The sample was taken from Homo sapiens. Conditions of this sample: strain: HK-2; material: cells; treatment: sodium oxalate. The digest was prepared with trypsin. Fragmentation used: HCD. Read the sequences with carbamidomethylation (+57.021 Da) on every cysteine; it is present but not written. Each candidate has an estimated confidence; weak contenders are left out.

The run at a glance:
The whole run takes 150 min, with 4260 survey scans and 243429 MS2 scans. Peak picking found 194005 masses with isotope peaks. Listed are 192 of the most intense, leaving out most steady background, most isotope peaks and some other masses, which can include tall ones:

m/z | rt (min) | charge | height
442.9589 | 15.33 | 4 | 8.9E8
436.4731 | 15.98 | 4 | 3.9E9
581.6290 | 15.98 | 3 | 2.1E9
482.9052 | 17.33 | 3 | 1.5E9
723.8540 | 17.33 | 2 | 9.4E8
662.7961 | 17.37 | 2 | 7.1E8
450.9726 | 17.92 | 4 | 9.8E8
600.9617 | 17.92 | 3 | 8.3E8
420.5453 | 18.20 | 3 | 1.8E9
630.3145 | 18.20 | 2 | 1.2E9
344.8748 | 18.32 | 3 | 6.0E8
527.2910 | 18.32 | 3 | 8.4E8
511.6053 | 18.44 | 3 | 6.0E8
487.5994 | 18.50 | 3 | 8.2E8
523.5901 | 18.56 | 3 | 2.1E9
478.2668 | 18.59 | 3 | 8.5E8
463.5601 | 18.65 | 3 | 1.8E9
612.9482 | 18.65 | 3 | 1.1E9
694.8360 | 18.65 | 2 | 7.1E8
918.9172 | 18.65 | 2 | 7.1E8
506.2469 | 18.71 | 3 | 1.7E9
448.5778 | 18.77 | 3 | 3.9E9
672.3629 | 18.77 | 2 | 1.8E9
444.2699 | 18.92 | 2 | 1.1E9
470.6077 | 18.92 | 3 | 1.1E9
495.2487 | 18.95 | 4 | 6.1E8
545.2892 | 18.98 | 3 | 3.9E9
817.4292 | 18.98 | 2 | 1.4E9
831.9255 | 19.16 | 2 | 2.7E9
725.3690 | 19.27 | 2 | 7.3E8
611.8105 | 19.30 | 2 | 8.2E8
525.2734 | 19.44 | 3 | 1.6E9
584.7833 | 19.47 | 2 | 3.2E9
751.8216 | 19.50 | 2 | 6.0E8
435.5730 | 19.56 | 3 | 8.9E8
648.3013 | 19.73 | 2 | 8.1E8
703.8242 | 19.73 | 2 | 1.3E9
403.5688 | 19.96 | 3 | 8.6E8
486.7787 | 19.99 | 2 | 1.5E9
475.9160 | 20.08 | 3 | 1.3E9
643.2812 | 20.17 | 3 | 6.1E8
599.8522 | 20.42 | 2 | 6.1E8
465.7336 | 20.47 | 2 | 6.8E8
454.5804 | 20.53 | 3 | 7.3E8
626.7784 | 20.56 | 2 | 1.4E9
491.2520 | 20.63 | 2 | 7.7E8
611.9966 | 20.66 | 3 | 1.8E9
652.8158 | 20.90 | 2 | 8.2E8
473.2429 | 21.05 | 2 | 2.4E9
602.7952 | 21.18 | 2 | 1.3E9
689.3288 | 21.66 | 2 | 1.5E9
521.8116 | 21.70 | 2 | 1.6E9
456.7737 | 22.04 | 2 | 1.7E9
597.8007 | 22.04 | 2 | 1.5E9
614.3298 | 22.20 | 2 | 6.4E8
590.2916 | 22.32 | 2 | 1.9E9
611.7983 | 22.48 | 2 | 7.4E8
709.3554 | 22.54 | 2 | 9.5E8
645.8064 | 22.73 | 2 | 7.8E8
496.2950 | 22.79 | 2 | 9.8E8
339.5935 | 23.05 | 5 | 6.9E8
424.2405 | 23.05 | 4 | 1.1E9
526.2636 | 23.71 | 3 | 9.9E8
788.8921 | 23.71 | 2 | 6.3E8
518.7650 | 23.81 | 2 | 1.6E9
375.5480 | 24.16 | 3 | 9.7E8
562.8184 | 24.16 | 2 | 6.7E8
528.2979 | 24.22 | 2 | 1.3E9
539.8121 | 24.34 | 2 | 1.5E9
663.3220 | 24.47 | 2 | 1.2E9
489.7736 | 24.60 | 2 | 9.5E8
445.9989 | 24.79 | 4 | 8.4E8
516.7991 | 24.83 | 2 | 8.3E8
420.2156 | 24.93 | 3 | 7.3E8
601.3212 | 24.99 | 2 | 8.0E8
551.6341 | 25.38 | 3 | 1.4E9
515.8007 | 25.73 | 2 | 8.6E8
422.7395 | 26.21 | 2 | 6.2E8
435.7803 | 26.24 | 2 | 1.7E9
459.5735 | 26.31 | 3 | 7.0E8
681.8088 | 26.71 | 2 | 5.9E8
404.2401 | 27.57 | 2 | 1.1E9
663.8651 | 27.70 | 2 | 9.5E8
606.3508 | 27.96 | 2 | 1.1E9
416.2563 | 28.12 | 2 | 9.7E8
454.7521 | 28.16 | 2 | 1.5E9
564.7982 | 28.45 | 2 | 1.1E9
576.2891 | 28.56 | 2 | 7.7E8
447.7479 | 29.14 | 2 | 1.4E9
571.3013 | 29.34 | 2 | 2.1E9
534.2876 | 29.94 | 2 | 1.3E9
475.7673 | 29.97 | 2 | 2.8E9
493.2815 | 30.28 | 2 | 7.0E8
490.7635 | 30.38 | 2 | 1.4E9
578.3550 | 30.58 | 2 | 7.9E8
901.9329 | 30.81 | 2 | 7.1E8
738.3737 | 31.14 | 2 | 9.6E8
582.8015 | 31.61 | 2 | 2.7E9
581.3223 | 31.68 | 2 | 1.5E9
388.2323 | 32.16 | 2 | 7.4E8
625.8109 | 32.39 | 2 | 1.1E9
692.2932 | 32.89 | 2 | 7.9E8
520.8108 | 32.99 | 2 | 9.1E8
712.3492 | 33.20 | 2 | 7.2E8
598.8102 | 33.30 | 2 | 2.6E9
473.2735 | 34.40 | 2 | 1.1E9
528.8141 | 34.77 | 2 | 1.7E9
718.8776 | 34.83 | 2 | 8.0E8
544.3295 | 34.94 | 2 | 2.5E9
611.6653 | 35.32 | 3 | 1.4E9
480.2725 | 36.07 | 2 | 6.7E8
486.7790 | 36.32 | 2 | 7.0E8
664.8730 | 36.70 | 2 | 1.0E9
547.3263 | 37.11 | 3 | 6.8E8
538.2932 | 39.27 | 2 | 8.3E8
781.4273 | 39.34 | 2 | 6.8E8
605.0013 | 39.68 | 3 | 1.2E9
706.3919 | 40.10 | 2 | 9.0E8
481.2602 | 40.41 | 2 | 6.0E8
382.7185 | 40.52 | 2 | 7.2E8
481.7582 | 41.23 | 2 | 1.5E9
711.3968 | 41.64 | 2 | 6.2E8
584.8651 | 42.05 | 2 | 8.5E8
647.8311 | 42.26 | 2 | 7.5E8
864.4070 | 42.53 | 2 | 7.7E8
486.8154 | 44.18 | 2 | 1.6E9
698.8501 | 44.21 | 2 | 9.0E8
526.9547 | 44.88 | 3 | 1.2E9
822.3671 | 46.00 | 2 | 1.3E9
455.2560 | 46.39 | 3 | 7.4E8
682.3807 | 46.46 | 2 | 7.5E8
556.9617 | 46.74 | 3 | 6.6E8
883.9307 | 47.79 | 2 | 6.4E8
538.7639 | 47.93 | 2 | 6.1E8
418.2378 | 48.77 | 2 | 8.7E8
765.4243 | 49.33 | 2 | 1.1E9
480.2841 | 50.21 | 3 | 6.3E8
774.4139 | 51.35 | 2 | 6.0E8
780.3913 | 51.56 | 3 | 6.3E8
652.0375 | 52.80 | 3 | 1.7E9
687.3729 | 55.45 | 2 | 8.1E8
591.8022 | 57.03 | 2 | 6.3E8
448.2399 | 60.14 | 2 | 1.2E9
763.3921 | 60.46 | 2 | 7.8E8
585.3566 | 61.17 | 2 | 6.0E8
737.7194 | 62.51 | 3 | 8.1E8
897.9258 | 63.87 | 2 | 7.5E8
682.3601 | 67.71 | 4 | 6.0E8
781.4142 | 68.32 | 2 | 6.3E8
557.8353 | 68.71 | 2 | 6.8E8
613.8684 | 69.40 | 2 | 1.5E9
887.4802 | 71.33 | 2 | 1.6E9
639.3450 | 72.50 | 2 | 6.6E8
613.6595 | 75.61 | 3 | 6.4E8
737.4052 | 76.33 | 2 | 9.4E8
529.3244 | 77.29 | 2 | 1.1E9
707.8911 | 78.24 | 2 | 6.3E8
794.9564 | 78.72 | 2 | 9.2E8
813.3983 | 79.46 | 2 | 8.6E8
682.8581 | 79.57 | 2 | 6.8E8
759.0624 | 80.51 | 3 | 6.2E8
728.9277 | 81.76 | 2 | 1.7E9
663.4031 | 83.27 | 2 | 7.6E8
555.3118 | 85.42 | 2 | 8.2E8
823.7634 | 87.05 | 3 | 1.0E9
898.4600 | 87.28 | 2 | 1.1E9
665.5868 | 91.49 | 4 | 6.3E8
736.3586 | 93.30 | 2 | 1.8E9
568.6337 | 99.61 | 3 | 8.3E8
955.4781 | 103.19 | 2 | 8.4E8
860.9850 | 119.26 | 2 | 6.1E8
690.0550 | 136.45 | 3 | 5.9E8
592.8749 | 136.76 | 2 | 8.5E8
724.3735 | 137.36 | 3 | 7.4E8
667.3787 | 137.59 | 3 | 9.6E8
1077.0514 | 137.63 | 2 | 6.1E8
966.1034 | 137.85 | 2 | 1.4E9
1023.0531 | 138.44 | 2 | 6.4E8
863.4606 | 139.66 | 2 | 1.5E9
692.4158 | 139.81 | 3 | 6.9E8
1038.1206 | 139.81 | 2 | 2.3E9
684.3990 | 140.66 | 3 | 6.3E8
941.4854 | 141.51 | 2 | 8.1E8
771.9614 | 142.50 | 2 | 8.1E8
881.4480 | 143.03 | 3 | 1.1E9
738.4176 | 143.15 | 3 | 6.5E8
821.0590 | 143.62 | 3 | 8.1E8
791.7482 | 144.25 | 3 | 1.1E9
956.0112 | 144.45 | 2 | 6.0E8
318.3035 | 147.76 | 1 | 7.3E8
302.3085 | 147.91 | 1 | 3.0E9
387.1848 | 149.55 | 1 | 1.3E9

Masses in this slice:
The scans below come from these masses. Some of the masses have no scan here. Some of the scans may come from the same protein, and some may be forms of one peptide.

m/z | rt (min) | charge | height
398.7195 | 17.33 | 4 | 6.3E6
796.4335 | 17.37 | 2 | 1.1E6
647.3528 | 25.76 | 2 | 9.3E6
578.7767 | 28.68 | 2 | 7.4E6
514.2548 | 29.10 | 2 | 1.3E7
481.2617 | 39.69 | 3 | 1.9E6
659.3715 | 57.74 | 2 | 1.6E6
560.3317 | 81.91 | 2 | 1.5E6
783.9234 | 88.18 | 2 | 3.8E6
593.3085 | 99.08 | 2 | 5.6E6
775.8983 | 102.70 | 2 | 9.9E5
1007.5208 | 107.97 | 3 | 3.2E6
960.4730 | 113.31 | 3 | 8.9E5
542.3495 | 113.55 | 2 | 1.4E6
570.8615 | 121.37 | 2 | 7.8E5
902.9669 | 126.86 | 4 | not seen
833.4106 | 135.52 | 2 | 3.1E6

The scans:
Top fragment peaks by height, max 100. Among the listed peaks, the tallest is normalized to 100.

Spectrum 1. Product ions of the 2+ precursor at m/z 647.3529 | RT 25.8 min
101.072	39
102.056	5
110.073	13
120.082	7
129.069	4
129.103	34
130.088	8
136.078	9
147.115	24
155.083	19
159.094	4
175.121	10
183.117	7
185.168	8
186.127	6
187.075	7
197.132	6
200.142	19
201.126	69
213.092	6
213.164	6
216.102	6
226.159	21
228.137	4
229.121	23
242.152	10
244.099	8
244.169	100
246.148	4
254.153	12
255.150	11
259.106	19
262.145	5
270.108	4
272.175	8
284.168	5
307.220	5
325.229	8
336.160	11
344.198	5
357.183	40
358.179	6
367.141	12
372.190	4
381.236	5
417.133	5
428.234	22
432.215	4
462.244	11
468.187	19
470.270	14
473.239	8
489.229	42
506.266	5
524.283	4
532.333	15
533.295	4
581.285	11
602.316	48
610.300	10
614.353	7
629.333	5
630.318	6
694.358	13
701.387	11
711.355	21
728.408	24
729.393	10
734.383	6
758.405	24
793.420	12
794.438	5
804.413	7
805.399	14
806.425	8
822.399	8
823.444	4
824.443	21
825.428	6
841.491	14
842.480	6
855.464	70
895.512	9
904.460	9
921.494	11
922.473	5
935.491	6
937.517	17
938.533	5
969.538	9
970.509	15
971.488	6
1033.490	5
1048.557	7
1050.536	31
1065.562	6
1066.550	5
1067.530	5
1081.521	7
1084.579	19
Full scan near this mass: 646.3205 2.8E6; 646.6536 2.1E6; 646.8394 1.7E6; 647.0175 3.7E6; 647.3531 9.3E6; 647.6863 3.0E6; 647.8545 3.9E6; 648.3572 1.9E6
Likeliest peptide: DIQLLTHNDPK
Probability: 99%
Other possibilities: none close
Assignments: 101.072 = imm Q, 110.073 = imm H, 129.103 = y1-H2O, 130.088 = y1-NH3, 147.115 = y1, 201.126 = a2, 226.159 = y2-H2O, 229.121 = b2, 244.169 = y2, 357.183 = b3, 367.141 = internal HND, 468.187 = internal THND, 470.270 = b4, 473.239 = y4, 524.283 = y9-H2O++, 533.295 = y9++, 610.300 = y5, 711.355 = y6, 804.413 = b7-NH3, 806.425 = y7-H2O, 824.443 = y7, 935.491 = b8, 937.517 = y8, 1033.490 = b9-NH3, 1048.557 = y9-NH3, 1050.536 = b9, 1065.562 = y9

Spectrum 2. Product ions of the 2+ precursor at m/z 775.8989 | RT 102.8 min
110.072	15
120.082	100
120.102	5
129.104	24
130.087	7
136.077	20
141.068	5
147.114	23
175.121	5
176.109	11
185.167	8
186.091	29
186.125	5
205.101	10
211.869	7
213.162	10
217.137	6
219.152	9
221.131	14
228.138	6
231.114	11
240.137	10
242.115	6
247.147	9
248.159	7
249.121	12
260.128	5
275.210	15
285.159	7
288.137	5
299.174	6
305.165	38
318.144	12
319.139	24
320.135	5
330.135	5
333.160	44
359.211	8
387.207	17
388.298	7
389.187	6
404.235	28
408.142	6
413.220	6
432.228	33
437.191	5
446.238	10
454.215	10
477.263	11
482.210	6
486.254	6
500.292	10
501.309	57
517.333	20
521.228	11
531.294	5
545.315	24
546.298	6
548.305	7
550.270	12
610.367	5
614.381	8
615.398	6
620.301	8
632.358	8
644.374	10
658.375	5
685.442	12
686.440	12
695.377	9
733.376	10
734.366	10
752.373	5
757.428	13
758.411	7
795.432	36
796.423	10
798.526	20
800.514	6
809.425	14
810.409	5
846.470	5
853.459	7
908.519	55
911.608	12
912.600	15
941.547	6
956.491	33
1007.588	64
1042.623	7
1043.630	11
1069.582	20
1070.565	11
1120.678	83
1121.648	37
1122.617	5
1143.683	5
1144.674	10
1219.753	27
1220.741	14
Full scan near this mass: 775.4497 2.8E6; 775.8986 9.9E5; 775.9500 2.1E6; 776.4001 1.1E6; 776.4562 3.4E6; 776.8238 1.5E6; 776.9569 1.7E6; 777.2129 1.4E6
Likeliest peptide: FGNYLFNFASAATK
Probability: 98%
Other possibilities: none close
Assignments: 120.082 = imm F, 129.104 = y1-H2O, 130.087 = y1-NH3, 136.077 = imm Y, 147.114 = y1, 205.101 = b2, 248.159 = y2, 319.139 = b3, 454.215 = a4, 477.263 = y5, 482.210 = b4, 548.305 = y6, 695.377 = y7, 809.425 = y8, 956.491 = y9, 1069.582 = y10

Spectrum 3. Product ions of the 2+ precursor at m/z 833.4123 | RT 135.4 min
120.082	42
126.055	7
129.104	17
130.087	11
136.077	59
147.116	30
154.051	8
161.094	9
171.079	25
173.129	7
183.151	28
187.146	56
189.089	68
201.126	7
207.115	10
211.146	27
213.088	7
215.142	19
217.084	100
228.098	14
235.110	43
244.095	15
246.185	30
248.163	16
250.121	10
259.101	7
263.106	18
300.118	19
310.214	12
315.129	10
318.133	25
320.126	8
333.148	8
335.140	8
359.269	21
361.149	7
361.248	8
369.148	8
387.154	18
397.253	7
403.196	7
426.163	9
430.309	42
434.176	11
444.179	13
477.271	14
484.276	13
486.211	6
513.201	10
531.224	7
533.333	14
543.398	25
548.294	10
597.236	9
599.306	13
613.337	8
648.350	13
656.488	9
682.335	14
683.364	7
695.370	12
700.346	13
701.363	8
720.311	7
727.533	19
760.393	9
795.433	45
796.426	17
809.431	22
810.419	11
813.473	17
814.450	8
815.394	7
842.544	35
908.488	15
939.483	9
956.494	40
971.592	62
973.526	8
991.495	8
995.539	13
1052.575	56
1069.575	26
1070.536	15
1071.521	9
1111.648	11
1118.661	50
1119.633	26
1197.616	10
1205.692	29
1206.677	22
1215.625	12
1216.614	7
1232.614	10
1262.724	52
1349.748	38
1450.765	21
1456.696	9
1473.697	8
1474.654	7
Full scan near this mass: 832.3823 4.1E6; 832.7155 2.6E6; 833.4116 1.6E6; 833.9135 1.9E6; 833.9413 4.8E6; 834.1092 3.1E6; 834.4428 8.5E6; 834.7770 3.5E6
Relative to scan 2, this peptide measures about 115.03 Da heavier. Recurring here: that scan's y1, y2, y5, y6, y7, y8, y9 and y10. Moved by the same mass: that scan's b2 to 320.126 (b3 here), b3 to 434.176 (b4 here), b4 to 597.236 (b5 here).
Likeliest peptide: DFGNYLFNFASAATK
Probability: 99%
Other possibilities: none close
Assignments: 120.082 = imm F, 129.104 = y1-H2O, 130.087 = y1-NH3, 136.077 = imm Y, 147.116 = y1, 235.110 = a2, 248.163 = y2, 263.106 = b2, 320.126 = b3, 434.176 = b4, 477.271 = y5, 548.294 = y6, 597.236 = b5, 695.370 = y7, 809.431 = y8, 939.483 = y9-NH3, 956.494 = y9, 1069.575 = y10, 1215.625 = y11-NH3, 1232.614 = y11

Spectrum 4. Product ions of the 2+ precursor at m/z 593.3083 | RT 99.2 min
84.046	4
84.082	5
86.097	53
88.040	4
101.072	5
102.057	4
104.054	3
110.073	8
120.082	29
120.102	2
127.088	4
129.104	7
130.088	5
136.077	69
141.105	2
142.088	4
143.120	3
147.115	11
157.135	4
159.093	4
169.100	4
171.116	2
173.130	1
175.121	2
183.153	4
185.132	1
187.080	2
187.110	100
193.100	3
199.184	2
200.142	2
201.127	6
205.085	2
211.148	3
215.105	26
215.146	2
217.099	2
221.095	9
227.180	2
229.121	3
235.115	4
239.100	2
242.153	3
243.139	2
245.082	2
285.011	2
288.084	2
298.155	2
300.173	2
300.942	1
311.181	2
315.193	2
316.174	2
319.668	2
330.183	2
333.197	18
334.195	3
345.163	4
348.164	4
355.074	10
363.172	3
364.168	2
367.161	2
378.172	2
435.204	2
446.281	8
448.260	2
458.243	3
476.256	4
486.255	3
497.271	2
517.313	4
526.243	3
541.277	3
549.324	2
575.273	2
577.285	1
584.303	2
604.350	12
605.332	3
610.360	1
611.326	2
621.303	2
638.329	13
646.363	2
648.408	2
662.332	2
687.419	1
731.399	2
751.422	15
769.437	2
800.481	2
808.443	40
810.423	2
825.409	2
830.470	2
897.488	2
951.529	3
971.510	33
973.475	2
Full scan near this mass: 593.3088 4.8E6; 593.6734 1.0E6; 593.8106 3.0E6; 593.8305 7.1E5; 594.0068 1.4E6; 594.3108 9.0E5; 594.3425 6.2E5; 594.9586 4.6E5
Likeliest peptide: DVYGFSALWK
Probability: 99%
Other possibilities: none close
Assignments: 84.082 = imm K-NH3, 86.097 = imm L/I, 88.040 = a1, 120.082 = imm F, 129.104 = y1-H2O, 130.088 = y1-NH3, 136.077 = imm Y, 147.115 = y1, 157.135 = internal AL-CO, 159.093 = imm W, 185.132 = internal AL, 187.110 = a2, 193.100 = internal YG-CO, 215.105 = b2, 221.095 = internal YG, 300.173 = internal LW, 316.174 = y2-NH3, 333.197 = y2, 363.172 = internal GFSA, 378.172 = b3, 446.281 = y3, 458.243 = internal SALW, 486.255 = y8++, 517.313 = y4, 584.303 = p-H2O++, 604.350 = y5, 751.422 = y6, 808.443 = y7, 971.510 = y8

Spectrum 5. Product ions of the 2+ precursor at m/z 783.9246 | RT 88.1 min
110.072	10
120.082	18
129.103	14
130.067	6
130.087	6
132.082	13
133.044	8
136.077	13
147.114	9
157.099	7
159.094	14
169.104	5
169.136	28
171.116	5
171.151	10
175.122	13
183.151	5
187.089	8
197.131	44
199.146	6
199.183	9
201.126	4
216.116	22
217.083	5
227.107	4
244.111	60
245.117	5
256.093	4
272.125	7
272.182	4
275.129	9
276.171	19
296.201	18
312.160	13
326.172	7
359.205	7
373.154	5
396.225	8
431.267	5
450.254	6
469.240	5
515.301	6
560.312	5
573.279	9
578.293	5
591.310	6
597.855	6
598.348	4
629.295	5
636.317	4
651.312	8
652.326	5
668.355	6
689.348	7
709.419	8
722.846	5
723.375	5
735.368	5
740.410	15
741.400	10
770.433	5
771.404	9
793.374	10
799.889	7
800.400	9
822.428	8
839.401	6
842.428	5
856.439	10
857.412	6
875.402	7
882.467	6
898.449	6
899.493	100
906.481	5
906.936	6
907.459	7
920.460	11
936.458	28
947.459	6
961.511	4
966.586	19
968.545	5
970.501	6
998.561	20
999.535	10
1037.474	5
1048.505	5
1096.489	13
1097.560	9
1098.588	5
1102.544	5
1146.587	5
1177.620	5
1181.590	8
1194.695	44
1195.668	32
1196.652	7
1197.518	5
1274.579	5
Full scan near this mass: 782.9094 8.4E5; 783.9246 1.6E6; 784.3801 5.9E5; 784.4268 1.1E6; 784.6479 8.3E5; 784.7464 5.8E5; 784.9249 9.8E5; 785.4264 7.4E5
Likeliest peptide: GWEPVVPLEEGLNK
Probability: 99%
Other possibilities: none close
Assignments: 129.103 = y1-H2O, 130.087 = y1-NH3, 147.114 = y1, 159.094 = imm W, 216.116 = a2, 244.111 = b2, 296.201 = internal PVV, 326.172 = internal EPV, 373.154 = b3, 431.267 = y4, 450.254 = y8++, 560.312 = y5, 597.855 = y11++, 668.355 = b6, 689.348 = y6, 882.467 = y8-NH3, 899.493 = y8, 998.561 = y9, 1194.695 = y11

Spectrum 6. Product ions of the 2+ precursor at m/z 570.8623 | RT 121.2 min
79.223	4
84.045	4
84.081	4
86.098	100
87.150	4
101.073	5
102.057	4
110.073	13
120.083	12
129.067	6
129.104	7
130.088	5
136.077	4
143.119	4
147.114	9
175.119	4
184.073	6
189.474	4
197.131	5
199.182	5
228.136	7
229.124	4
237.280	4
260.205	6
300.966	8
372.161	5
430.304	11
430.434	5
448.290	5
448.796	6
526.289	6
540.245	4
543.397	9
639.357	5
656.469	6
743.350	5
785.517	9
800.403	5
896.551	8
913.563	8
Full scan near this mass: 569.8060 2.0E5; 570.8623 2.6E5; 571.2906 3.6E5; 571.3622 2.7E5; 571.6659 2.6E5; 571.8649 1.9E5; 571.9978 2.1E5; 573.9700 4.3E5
Likeliest peptide: GGIQELIGLIK
Probability: 99%
Other possibilities: none close
Assignments: 84.045 = imm E-H2O, 84.081 = imm K-NH3, 86.098 = imm L/I, 101.073 = imm Q, 102.057 = imm E, 129.104 = y1-H2O, 130.088 = y1-NH3, 147.114 = y1, 228.136 = b3, 430.304 = y4, 448.290 = y8-H2O++, 448.796 = y8-H2O++ 13C, 543.397 = y5, 656.469 = y6, 785.517 = y7, 896.551 = y8-NH3

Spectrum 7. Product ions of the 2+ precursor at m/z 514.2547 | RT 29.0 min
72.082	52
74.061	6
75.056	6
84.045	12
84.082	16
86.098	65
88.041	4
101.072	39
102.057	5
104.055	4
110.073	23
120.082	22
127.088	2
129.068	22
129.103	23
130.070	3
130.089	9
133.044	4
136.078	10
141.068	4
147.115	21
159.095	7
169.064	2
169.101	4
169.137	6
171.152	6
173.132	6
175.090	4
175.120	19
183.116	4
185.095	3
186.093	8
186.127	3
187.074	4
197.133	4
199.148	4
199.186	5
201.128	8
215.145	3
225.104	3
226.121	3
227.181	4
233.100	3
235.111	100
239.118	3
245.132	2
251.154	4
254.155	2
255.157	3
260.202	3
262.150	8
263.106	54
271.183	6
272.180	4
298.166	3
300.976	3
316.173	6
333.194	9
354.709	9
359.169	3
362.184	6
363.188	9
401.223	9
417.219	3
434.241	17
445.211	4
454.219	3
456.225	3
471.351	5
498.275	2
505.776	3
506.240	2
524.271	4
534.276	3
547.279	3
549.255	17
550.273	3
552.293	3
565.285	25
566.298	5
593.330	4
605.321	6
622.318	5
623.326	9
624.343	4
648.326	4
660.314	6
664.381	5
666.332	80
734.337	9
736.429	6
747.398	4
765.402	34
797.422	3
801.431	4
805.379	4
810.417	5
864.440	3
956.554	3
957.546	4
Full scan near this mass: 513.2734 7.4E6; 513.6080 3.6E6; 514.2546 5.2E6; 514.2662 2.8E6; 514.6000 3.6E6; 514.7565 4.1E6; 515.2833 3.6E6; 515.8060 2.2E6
Likeliest peptide: DFVTMTASR
Probability: 99%
Other possibilities: none close
Assignments: 72.082 = imm V, 74.061 = imm T, 88.041 = a1, 104.055 = imm M, 120.082 = imm F, 173.132 = internal VT-CO, 175.120 = y1, 183.116 = internal VT-H2O, 201.128 = internal VT, 233.100 = internal TM, 235.111 = a2, 263.106 = b2, 333.194 = y3, 417.219 = y4-NH3, 434.241 = y4, 445.211 = b4-H2O, 565.285 = y5, 648.326 = y6-H2O, 666.332 = y6, 747.398 = y7-H2O, 765.402 = y7

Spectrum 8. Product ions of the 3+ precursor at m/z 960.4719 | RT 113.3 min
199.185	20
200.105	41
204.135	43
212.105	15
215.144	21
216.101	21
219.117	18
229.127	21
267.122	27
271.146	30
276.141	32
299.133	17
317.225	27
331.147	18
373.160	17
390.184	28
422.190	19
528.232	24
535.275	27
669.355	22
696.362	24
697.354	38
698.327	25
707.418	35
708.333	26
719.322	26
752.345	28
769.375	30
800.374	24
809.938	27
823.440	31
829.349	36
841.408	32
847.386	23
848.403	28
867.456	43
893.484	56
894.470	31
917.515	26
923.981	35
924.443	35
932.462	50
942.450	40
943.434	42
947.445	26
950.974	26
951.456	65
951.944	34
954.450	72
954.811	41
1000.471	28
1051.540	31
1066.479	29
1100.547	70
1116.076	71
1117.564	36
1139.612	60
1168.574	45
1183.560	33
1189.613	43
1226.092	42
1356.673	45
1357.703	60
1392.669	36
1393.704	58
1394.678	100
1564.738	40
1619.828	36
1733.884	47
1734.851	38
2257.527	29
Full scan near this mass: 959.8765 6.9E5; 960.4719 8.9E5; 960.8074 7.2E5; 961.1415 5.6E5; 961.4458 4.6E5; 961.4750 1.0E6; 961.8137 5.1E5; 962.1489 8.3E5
Likeliest peptide: QAACGGTGCAVLN(+0.98)GEGHVFVWGYGILGK
Probability: 70%
Other possibilities: something else (confidence 30%)
Assignments: 200.105 = b2, 204.135 = y2, 271.146 = b3, 317.225 = y3, 707.418 = y7, 809.938 = y15++, 867.456 = y16++, 893.484 = y8, 923.981 = y17++, 954.450 = p-H2O+++, 1117.564 = y21++, 1139.612 = y10, 1733.884 = y16

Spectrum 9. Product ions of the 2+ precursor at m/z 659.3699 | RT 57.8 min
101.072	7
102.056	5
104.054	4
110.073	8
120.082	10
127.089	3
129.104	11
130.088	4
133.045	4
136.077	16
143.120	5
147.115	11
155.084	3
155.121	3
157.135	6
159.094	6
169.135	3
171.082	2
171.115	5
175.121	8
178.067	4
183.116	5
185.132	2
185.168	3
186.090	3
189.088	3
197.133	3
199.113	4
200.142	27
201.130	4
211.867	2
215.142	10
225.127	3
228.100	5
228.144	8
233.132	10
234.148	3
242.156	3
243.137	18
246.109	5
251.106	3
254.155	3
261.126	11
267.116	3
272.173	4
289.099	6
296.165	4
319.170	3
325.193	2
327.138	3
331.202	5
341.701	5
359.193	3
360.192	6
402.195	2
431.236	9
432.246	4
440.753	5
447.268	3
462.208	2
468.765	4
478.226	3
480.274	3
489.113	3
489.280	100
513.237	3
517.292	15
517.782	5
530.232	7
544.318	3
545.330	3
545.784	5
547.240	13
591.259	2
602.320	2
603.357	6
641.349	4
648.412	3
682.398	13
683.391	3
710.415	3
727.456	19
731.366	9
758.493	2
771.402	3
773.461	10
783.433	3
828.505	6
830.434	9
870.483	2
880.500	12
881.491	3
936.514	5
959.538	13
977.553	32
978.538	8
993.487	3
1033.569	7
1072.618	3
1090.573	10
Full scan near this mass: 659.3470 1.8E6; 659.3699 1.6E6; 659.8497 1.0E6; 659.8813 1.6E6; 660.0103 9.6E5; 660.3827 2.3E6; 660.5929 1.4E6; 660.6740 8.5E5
Likeliest peptide: STGIWGIGVATQK
Probability: 75%
Other possibilities: something else (confidence 25%)
Assignments: 101.072 = imm Q, 129.104 = y1-H2O, 130.088 = y1-NH3, 147.115 = y1, 159.094 = imm W, 189.088 = b2, 228.100 = b3-H2O, 246.109 = b3, 331.202 = a4, 359.193 = b4, 447.268 = y4, 480.274 = y9++, 603.357 = y6, 773.461 = y8, 959.538 = y9, 1072.618 = y10

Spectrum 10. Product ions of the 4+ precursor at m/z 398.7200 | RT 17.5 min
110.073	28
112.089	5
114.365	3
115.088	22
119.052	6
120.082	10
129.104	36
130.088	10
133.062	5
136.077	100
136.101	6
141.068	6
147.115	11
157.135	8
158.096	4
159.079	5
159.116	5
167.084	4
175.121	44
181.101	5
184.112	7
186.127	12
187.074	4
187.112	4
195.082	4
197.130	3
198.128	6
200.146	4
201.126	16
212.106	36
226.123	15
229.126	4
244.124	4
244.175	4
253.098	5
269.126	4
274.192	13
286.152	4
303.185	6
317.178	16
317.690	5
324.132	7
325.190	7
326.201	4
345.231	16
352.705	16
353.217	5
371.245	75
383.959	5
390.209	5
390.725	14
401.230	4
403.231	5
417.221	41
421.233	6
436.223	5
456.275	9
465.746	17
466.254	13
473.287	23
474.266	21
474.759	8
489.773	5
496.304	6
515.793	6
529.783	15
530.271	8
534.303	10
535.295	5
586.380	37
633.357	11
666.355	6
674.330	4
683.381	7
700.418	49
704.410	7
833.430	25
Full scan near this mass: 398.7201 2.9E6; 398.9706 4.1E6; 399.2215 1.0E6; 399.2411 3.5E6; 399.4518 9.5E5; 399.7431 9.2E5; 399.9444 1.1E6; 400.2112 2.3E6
Likeliest peptide: ERPIHAEPQYPVR
Probability: 99%
Other possibilities: none close
Assignments: 110.073 = imm H, 112.089 = imm R-NH3, 136.077 = imm Y, 158.096 = y1-NH3, 175.121 = y1, 186.127 = y3++, 197.130 = internal PV, 226.123 = internal PQ, 269.126 = b2-NH3, 274.192 = y2, 286.152 = b2, 317.178 = b5++, 352.705 = b6++, 371.245 = y3, 417.221 = b7++, 436.223 = y7-NH3++, 465.746 = b8++, 529.783 = b9++, 534.303 = y4, 633.357 = b5, 833.430 = b7

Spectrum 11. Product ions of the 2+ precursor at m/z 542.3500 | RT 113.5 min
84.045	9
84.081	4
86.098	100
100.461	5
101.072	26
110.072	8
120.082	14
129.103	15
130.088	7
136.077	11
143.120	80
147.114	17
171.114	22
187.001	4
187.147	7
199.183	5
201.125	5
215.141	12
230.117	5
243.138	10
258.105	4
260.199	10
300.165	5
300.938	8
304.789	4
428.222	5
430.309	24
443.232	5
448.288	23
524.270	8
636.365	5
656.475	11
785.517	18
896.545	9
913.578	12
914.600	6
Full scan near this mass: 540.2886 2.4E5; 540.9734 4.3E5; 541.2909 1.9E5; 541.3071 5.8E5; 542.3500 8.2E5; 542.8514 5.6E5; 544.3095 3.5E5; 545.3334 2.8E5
Relative to scan 6, this peptide measures about 57.02 Da lighter. The peaks in common include that scan's y1, y4, y6 and y7. Shifted by that mass: that scan's b3 to 171.114 (b2 here).
Likeliest peptide: GIQELIGLIK
Probability: 99%
Other possibilities: none close
Assignments: 84.045 = imm E-H2O, 84.081 = imm K-NH3, 86.098 = imm L/I, 101.072 = imm Q, 129.103 = y1-H2O, 130.088 = y1-NH3, 143.120 = a2, 147.114 = y1, 171.114 = b2, 215.141 = internal EL-CO, 243.138 = internal EL, 260.199 = y2, 428.222 = b4, 430.309 = y4, 448.288 = y8-H2O++, 524.270 = b5-NH3, 656.475 = y6, 785.517 = y7, 896.545 = y8-NH3, 913.578 = y8

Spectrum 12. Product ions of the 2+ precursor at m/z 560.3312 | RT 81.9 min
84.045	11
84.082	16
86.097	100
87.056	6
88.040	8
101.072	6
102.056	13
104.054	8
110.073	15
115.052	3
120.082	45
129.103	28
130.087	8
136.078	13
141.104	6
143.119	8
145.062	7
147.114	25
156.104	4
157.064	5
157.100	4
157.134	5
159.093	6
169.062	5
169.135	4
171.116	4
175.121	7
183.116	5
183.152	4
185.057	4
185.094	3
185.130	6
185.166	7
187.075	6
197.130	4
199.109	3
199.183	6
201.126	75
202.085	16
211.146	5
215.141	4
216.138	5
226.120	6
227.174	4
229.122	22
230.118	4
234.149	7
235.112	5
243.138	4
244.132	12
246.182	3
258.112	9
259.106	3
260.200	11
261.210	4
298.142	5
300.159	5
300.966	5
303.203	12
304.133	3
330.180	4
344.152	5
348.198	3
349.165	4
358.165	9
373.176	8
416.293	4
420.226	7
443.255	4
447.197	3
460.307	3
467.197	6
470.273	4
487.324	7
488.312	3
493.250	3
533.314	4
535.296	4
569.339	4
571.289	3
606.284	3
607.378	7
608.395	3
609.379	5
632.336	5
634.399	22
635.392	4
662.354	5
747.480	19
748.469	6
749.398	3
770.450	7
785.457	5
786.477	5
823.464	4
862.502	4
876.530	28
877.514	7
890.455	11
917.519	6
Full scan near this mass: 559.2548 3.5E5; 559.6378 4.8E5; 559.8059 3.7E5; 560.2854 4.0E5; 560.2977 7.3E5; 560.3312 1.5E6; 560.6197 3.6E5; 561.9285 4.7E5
Likeliest peptide: SGVELFAIGVK
Probability: 99%
Other possibilities: none close
Assignments: 84.045 = imm E-H2O, 84.082 = imm K-NH3, 86.097 = imm L/I, 102.056 = imm E, 120.082 = imm F, 129.103 = y1-H2O, 130.087 = y1-NH3, 145.062 = b2, 147.114 = y1, 216.138 = a3, 226.120 = b3-H2O, 244.132 = b3, 246.182 = y2, 303.203 = y3, 373.176 = b4, 416.293 = y4, 487.324 = y5, 488.312 = y9++, 634.399 = y6, 747.480 = y7, 876.530 = y8

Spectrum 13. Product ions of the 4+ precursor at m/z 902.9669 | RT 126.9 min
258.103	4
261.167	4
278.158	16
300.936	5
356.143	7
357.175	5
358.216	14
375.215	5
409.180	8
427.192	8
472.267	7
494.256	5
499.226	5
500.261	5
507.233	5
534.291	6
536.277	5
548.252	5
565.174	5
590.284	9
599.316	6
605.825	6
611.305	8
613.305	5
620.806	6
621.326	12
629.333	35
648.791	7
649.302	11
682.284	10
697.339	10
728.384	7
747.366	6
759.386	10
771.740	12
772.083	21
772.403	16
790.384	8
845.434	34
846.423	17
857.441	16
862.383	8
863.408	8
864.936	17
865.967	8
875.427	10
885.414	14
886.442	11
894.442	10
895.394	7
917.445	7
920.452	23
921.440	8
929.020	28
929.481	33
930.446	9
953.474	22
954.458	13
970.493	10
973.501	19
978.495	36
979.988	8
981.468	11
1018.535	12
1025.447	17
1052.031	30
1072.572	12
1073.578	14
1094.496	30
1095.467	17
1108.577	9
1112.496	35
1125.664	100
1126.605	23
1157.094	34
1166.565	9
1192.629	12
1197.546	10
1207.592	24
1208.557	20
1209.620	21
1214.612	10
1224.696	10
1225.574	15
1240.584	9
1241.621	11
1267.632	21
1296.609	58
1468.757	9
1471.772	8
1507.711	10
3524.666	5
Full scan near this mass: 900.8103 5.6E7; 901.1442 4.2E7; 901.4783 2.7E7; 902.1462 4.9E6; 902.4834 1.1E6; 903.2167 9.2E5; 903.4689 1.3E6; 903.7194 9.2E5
Likeliest peptide: SDLFFHDYSIAPLFVQENYIHVKPVAAGGDMK
Probability: 90%
Other possibilities: none close
Assignments: 278.158 = y2, 357.175 = internal VQE, 507.233 = y5, 648.791 = b11++, 649.302 = y7, 771.740 = y21+++, 845.434 = y9, 846.423 = b21+++, 862.383 = b7, 864.936 = y16++, 920.452 = y17-NH3++, 973.501 = y10, 978.495 = y18++, 1025.447 = b8, 1052.031 = y19++, 1072.572 = y11, 1073.578 = y11 13C, 1108.577 = y20++, 1157.094 = y21++, 1192.629 = y22++, 1209.620 = y12, 1225.574 = b10, 1296.609 = b11, 1468.757 = y14-NH3, 1471.772 = b25-H2O++

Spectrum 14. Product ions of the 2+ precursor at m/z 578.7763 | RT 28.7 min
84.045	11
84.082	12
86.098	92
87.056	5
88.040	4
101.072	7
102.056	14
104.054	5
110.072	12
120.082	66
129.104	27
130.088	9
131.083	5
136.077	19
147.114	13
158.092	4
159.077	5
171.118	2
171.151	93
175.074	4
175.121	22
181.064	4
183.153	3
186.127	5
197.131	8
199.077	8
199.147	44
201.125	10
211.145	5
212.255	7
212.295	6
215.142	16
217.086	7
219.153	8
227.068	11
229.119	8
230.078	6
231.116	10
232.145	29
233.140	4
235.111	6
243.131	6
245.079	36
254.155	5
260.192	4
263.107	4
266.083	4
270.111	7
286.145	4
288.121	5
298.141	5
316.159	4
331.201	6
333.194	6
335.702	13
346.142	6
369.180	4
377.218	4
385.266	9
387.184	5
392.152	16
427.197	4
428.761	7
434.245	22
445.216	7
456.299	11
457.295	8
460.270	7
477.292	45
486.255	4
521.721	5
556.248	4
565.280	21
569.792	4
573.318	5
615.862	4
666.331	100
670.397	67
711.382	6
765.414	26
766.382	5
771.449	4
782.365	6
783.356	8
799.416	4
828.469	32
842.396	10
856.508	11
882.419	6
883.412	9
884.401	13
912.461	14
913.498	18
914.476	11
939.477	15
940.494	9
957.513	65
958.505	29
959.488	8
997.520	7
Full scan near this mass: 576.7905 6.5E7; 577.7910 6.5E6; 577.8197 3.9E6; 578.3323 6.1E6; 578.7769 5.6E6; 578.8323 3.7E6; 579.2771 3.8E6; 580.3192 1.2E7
Compared with scan 7, this peptide measures about 129.04 Da heavier. Recurring here: scan 7's y1, y3, y4, y5, y6 and y7. Shifted by that mass: that scan's b2 to 392.152 (b3 here).
Likeliest peptide: EDFVTMTASR
Probability: 99%
Other possibilities: none close
Assignments: 84.045 = imm E-H2O, 88.040 = imm D, 102.056 = a1, 104.054 = imm M, 120.082 = imm F, 158.092 = y1-NH3, 175.121 = y1, 217.086 = a2, 227.068 = b2-H2O, 245.079 = b2, 316.159 = y3-NH3, 333.194 = y3, 392.152 = b3, 434.245 = y4, 565.280 = y5, 666.331 = y6, 765.414 = y7, 912.461 = y8

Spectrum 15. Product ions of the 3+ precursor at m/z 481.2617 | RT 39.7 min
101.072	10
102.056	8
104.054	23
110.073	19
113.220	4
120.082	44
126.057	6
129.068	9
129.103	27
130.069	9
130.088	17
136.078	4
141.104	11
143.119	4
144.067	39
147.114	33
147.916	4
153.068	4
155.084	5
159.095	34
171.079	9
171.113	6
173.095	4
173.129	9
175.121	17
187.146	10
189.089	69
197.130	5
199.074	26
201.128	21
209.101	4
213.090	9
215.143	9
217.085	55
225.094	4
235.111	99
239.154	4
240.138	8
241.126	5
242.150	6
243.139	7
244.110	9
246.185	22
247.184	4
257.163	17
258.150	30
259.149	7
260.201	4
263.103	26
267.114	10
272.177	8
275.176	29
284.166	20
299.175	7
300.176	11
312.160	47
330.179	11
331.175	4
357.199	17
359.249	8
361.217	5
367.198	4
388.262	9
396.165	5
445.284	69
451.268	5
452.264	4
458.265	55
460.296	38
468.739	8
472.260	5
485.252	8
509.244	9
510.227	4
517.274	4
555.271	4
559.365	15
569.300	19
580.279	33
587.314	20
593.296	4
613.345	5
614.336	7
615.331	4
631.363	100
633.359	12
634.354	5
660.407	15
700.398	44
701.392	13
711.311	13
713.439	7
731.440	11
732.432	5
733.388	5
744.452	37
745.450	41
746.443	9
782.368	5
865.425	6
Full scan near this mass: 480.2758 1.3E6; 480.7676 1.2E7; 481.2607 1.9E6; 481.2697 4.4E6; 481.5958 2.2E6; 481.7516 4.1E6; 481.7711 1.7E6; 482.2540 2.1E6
Likeliest peptide: HEEIAMATVTALR
Probability: 99%
Other possibilities: none close
Assignments: 102.056 = imm E, 104.054 = imm M, 110.073 = imm H, 175.121 = y1, 267.114 = b2, 359.249 = y3, 458.265 = y9-H2O++, 460.296 = y4, 509.244 = b4, 559.365 = y5, 580.279 = b5, 660.407 = y6, 711.311 = b6, 713.439 = y7-H2O, 731.440 = y7, 782.368 = b7

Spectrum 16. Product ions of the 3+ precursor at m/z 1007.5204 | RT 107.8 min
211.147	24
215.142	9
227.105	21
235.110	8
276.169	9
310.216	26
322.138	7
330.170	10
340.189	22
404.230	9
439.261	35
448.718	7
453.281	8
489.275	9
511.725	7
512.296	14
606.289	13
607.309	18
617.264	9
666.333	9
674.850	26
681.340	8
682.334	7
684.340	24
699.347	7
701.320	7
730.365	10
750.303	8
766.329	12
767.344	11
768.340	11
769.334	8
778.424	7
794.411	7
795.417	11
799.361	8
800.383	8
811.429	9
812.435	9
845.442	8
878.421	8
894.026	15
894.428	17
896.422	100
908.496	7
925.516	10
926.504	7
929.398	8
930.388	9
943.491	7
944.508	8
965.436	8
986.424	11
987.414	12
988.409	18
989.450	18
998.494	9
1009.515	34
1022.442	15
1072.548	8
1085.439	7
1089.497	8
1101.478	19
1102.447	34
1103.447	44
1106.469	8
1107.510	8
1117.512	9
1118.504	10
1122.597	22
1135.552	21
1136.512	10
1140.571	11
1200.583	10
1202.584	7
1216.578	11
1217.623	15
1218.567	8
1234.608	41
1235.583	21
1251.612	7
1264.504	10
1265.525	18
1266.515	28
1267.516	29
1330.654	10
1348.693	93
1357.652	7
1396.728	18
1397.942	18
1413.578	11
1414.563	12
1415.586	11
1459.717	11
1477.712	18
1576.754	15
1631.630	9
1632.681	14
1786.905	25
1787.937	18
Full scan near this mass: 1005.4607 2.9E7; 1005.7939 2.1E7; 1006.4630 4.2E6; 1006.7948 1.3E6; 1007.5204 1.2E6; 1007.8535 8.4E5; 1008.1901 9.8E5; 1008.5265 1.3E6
Likeliest peptide: YASICQQNGIVPIVEPEILPDGDHDLK
Probability: 99%
Other possibilities: none close
Assignments: 235.110 = b2, 310.216 = internal IVP, 322.138 = b3, 340.189 = internal PEI, 439.261 = internal PIVE, 448.718 = y8++, 512.296 = y4, 666.333 = y6-H2O, 674.850 = y12++, 684.340 = y6, 730.365 = y13-H2O++, 799.361 = y7, 845.442 = y15++, 878.421 = y8-H2O, 896.422 = y8, 943.491 = y17++, 965.436 = b8, 1009.515 = y9, 1022.442 = b9, 1117.512 = b10-H2O, 1118.504 = b10-NH3, 1122.597 = y10, 1216.578 = b11-H2O, 1234.608 = b11, 1251.612 = y11, 1330.654 = y12-H2O, 1348.693 = y12, 1459.717 = y13-H2O, 1477.712 = y13, 1786.905 = y16

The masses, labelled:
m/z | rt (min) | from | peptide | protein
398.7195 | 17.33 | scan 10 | ERPIHAEPQYPVR | CDH2
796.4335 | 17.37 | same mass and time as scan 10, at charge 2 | ERPIHAEPQYPVR | CDH2
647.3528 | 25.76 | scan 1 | DIQLLTHNDPK | GCLM
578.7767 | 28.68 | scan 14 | EDFVTMTASR | PEF1
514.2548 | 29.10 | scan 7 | DFVTMTASR | PEF1
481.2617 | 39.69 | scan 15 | HEEIAMATVTALR | ALDOA
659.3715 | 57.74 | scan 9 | STGIWGIGVATQK (uncertain) | SPRYD7, if the peptide is right
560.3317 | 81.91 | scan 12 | SGVELFAIGVK | COL14A1
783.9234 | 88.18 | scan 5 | GWEPVVPLEEGLNK | UXS1
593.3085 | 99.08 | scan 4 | DVYGFSALWK | PEF1
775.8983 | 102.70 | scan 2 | FGNYLFNFASAATK | SYAP1
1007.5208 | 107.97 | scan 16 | YASICQQNGIVPIVEPEILPDGDHDLK | ALDOA (or a close relative)
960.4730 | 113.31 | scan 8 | QAACGGTGCAVLN(+0.98)GEGHVFVWGYGILGK (uncertain) | RCC1L, if the peptide is right
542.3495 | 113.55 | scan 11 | GIQELIGLIK | RFC1
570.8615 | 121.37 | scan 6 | GGIQELIGLIK | RFC1
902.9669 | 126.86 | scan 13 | SDLFFHDYSIAPLFVQENYIHVKPVAAGGDMK | RFC1
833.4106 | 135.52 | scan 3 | DFGNYLFNFASAATK | SYAP1

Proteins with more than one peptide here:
- Scans 2 and 3: 2 peptides of Synapse-associated protein 1 (SYAP1, Q96A49). These scans cover residues 56-70 of its 352 residues.
- Scans 4, 7 and 14: 3 peptides of Peflin (PEF1, Q9UBV8). These scans cover residues 172-181 and 273-282 of its 284 residues.
- Scans 6, 11 and 13: 3 peptides of Replication factor C subunit 1 (RFC1, P35251). These scans cover residues 732-742 and 871-902 of its 1148 residues.
- Scans 15 and 16: 2 peptides of Fructose-bisphosphate aldolase A (ALDOA, P04075). These scans cover residues 174-200 and 246-258 of its 364 residues. 1 of the peptides could also come from a close relative.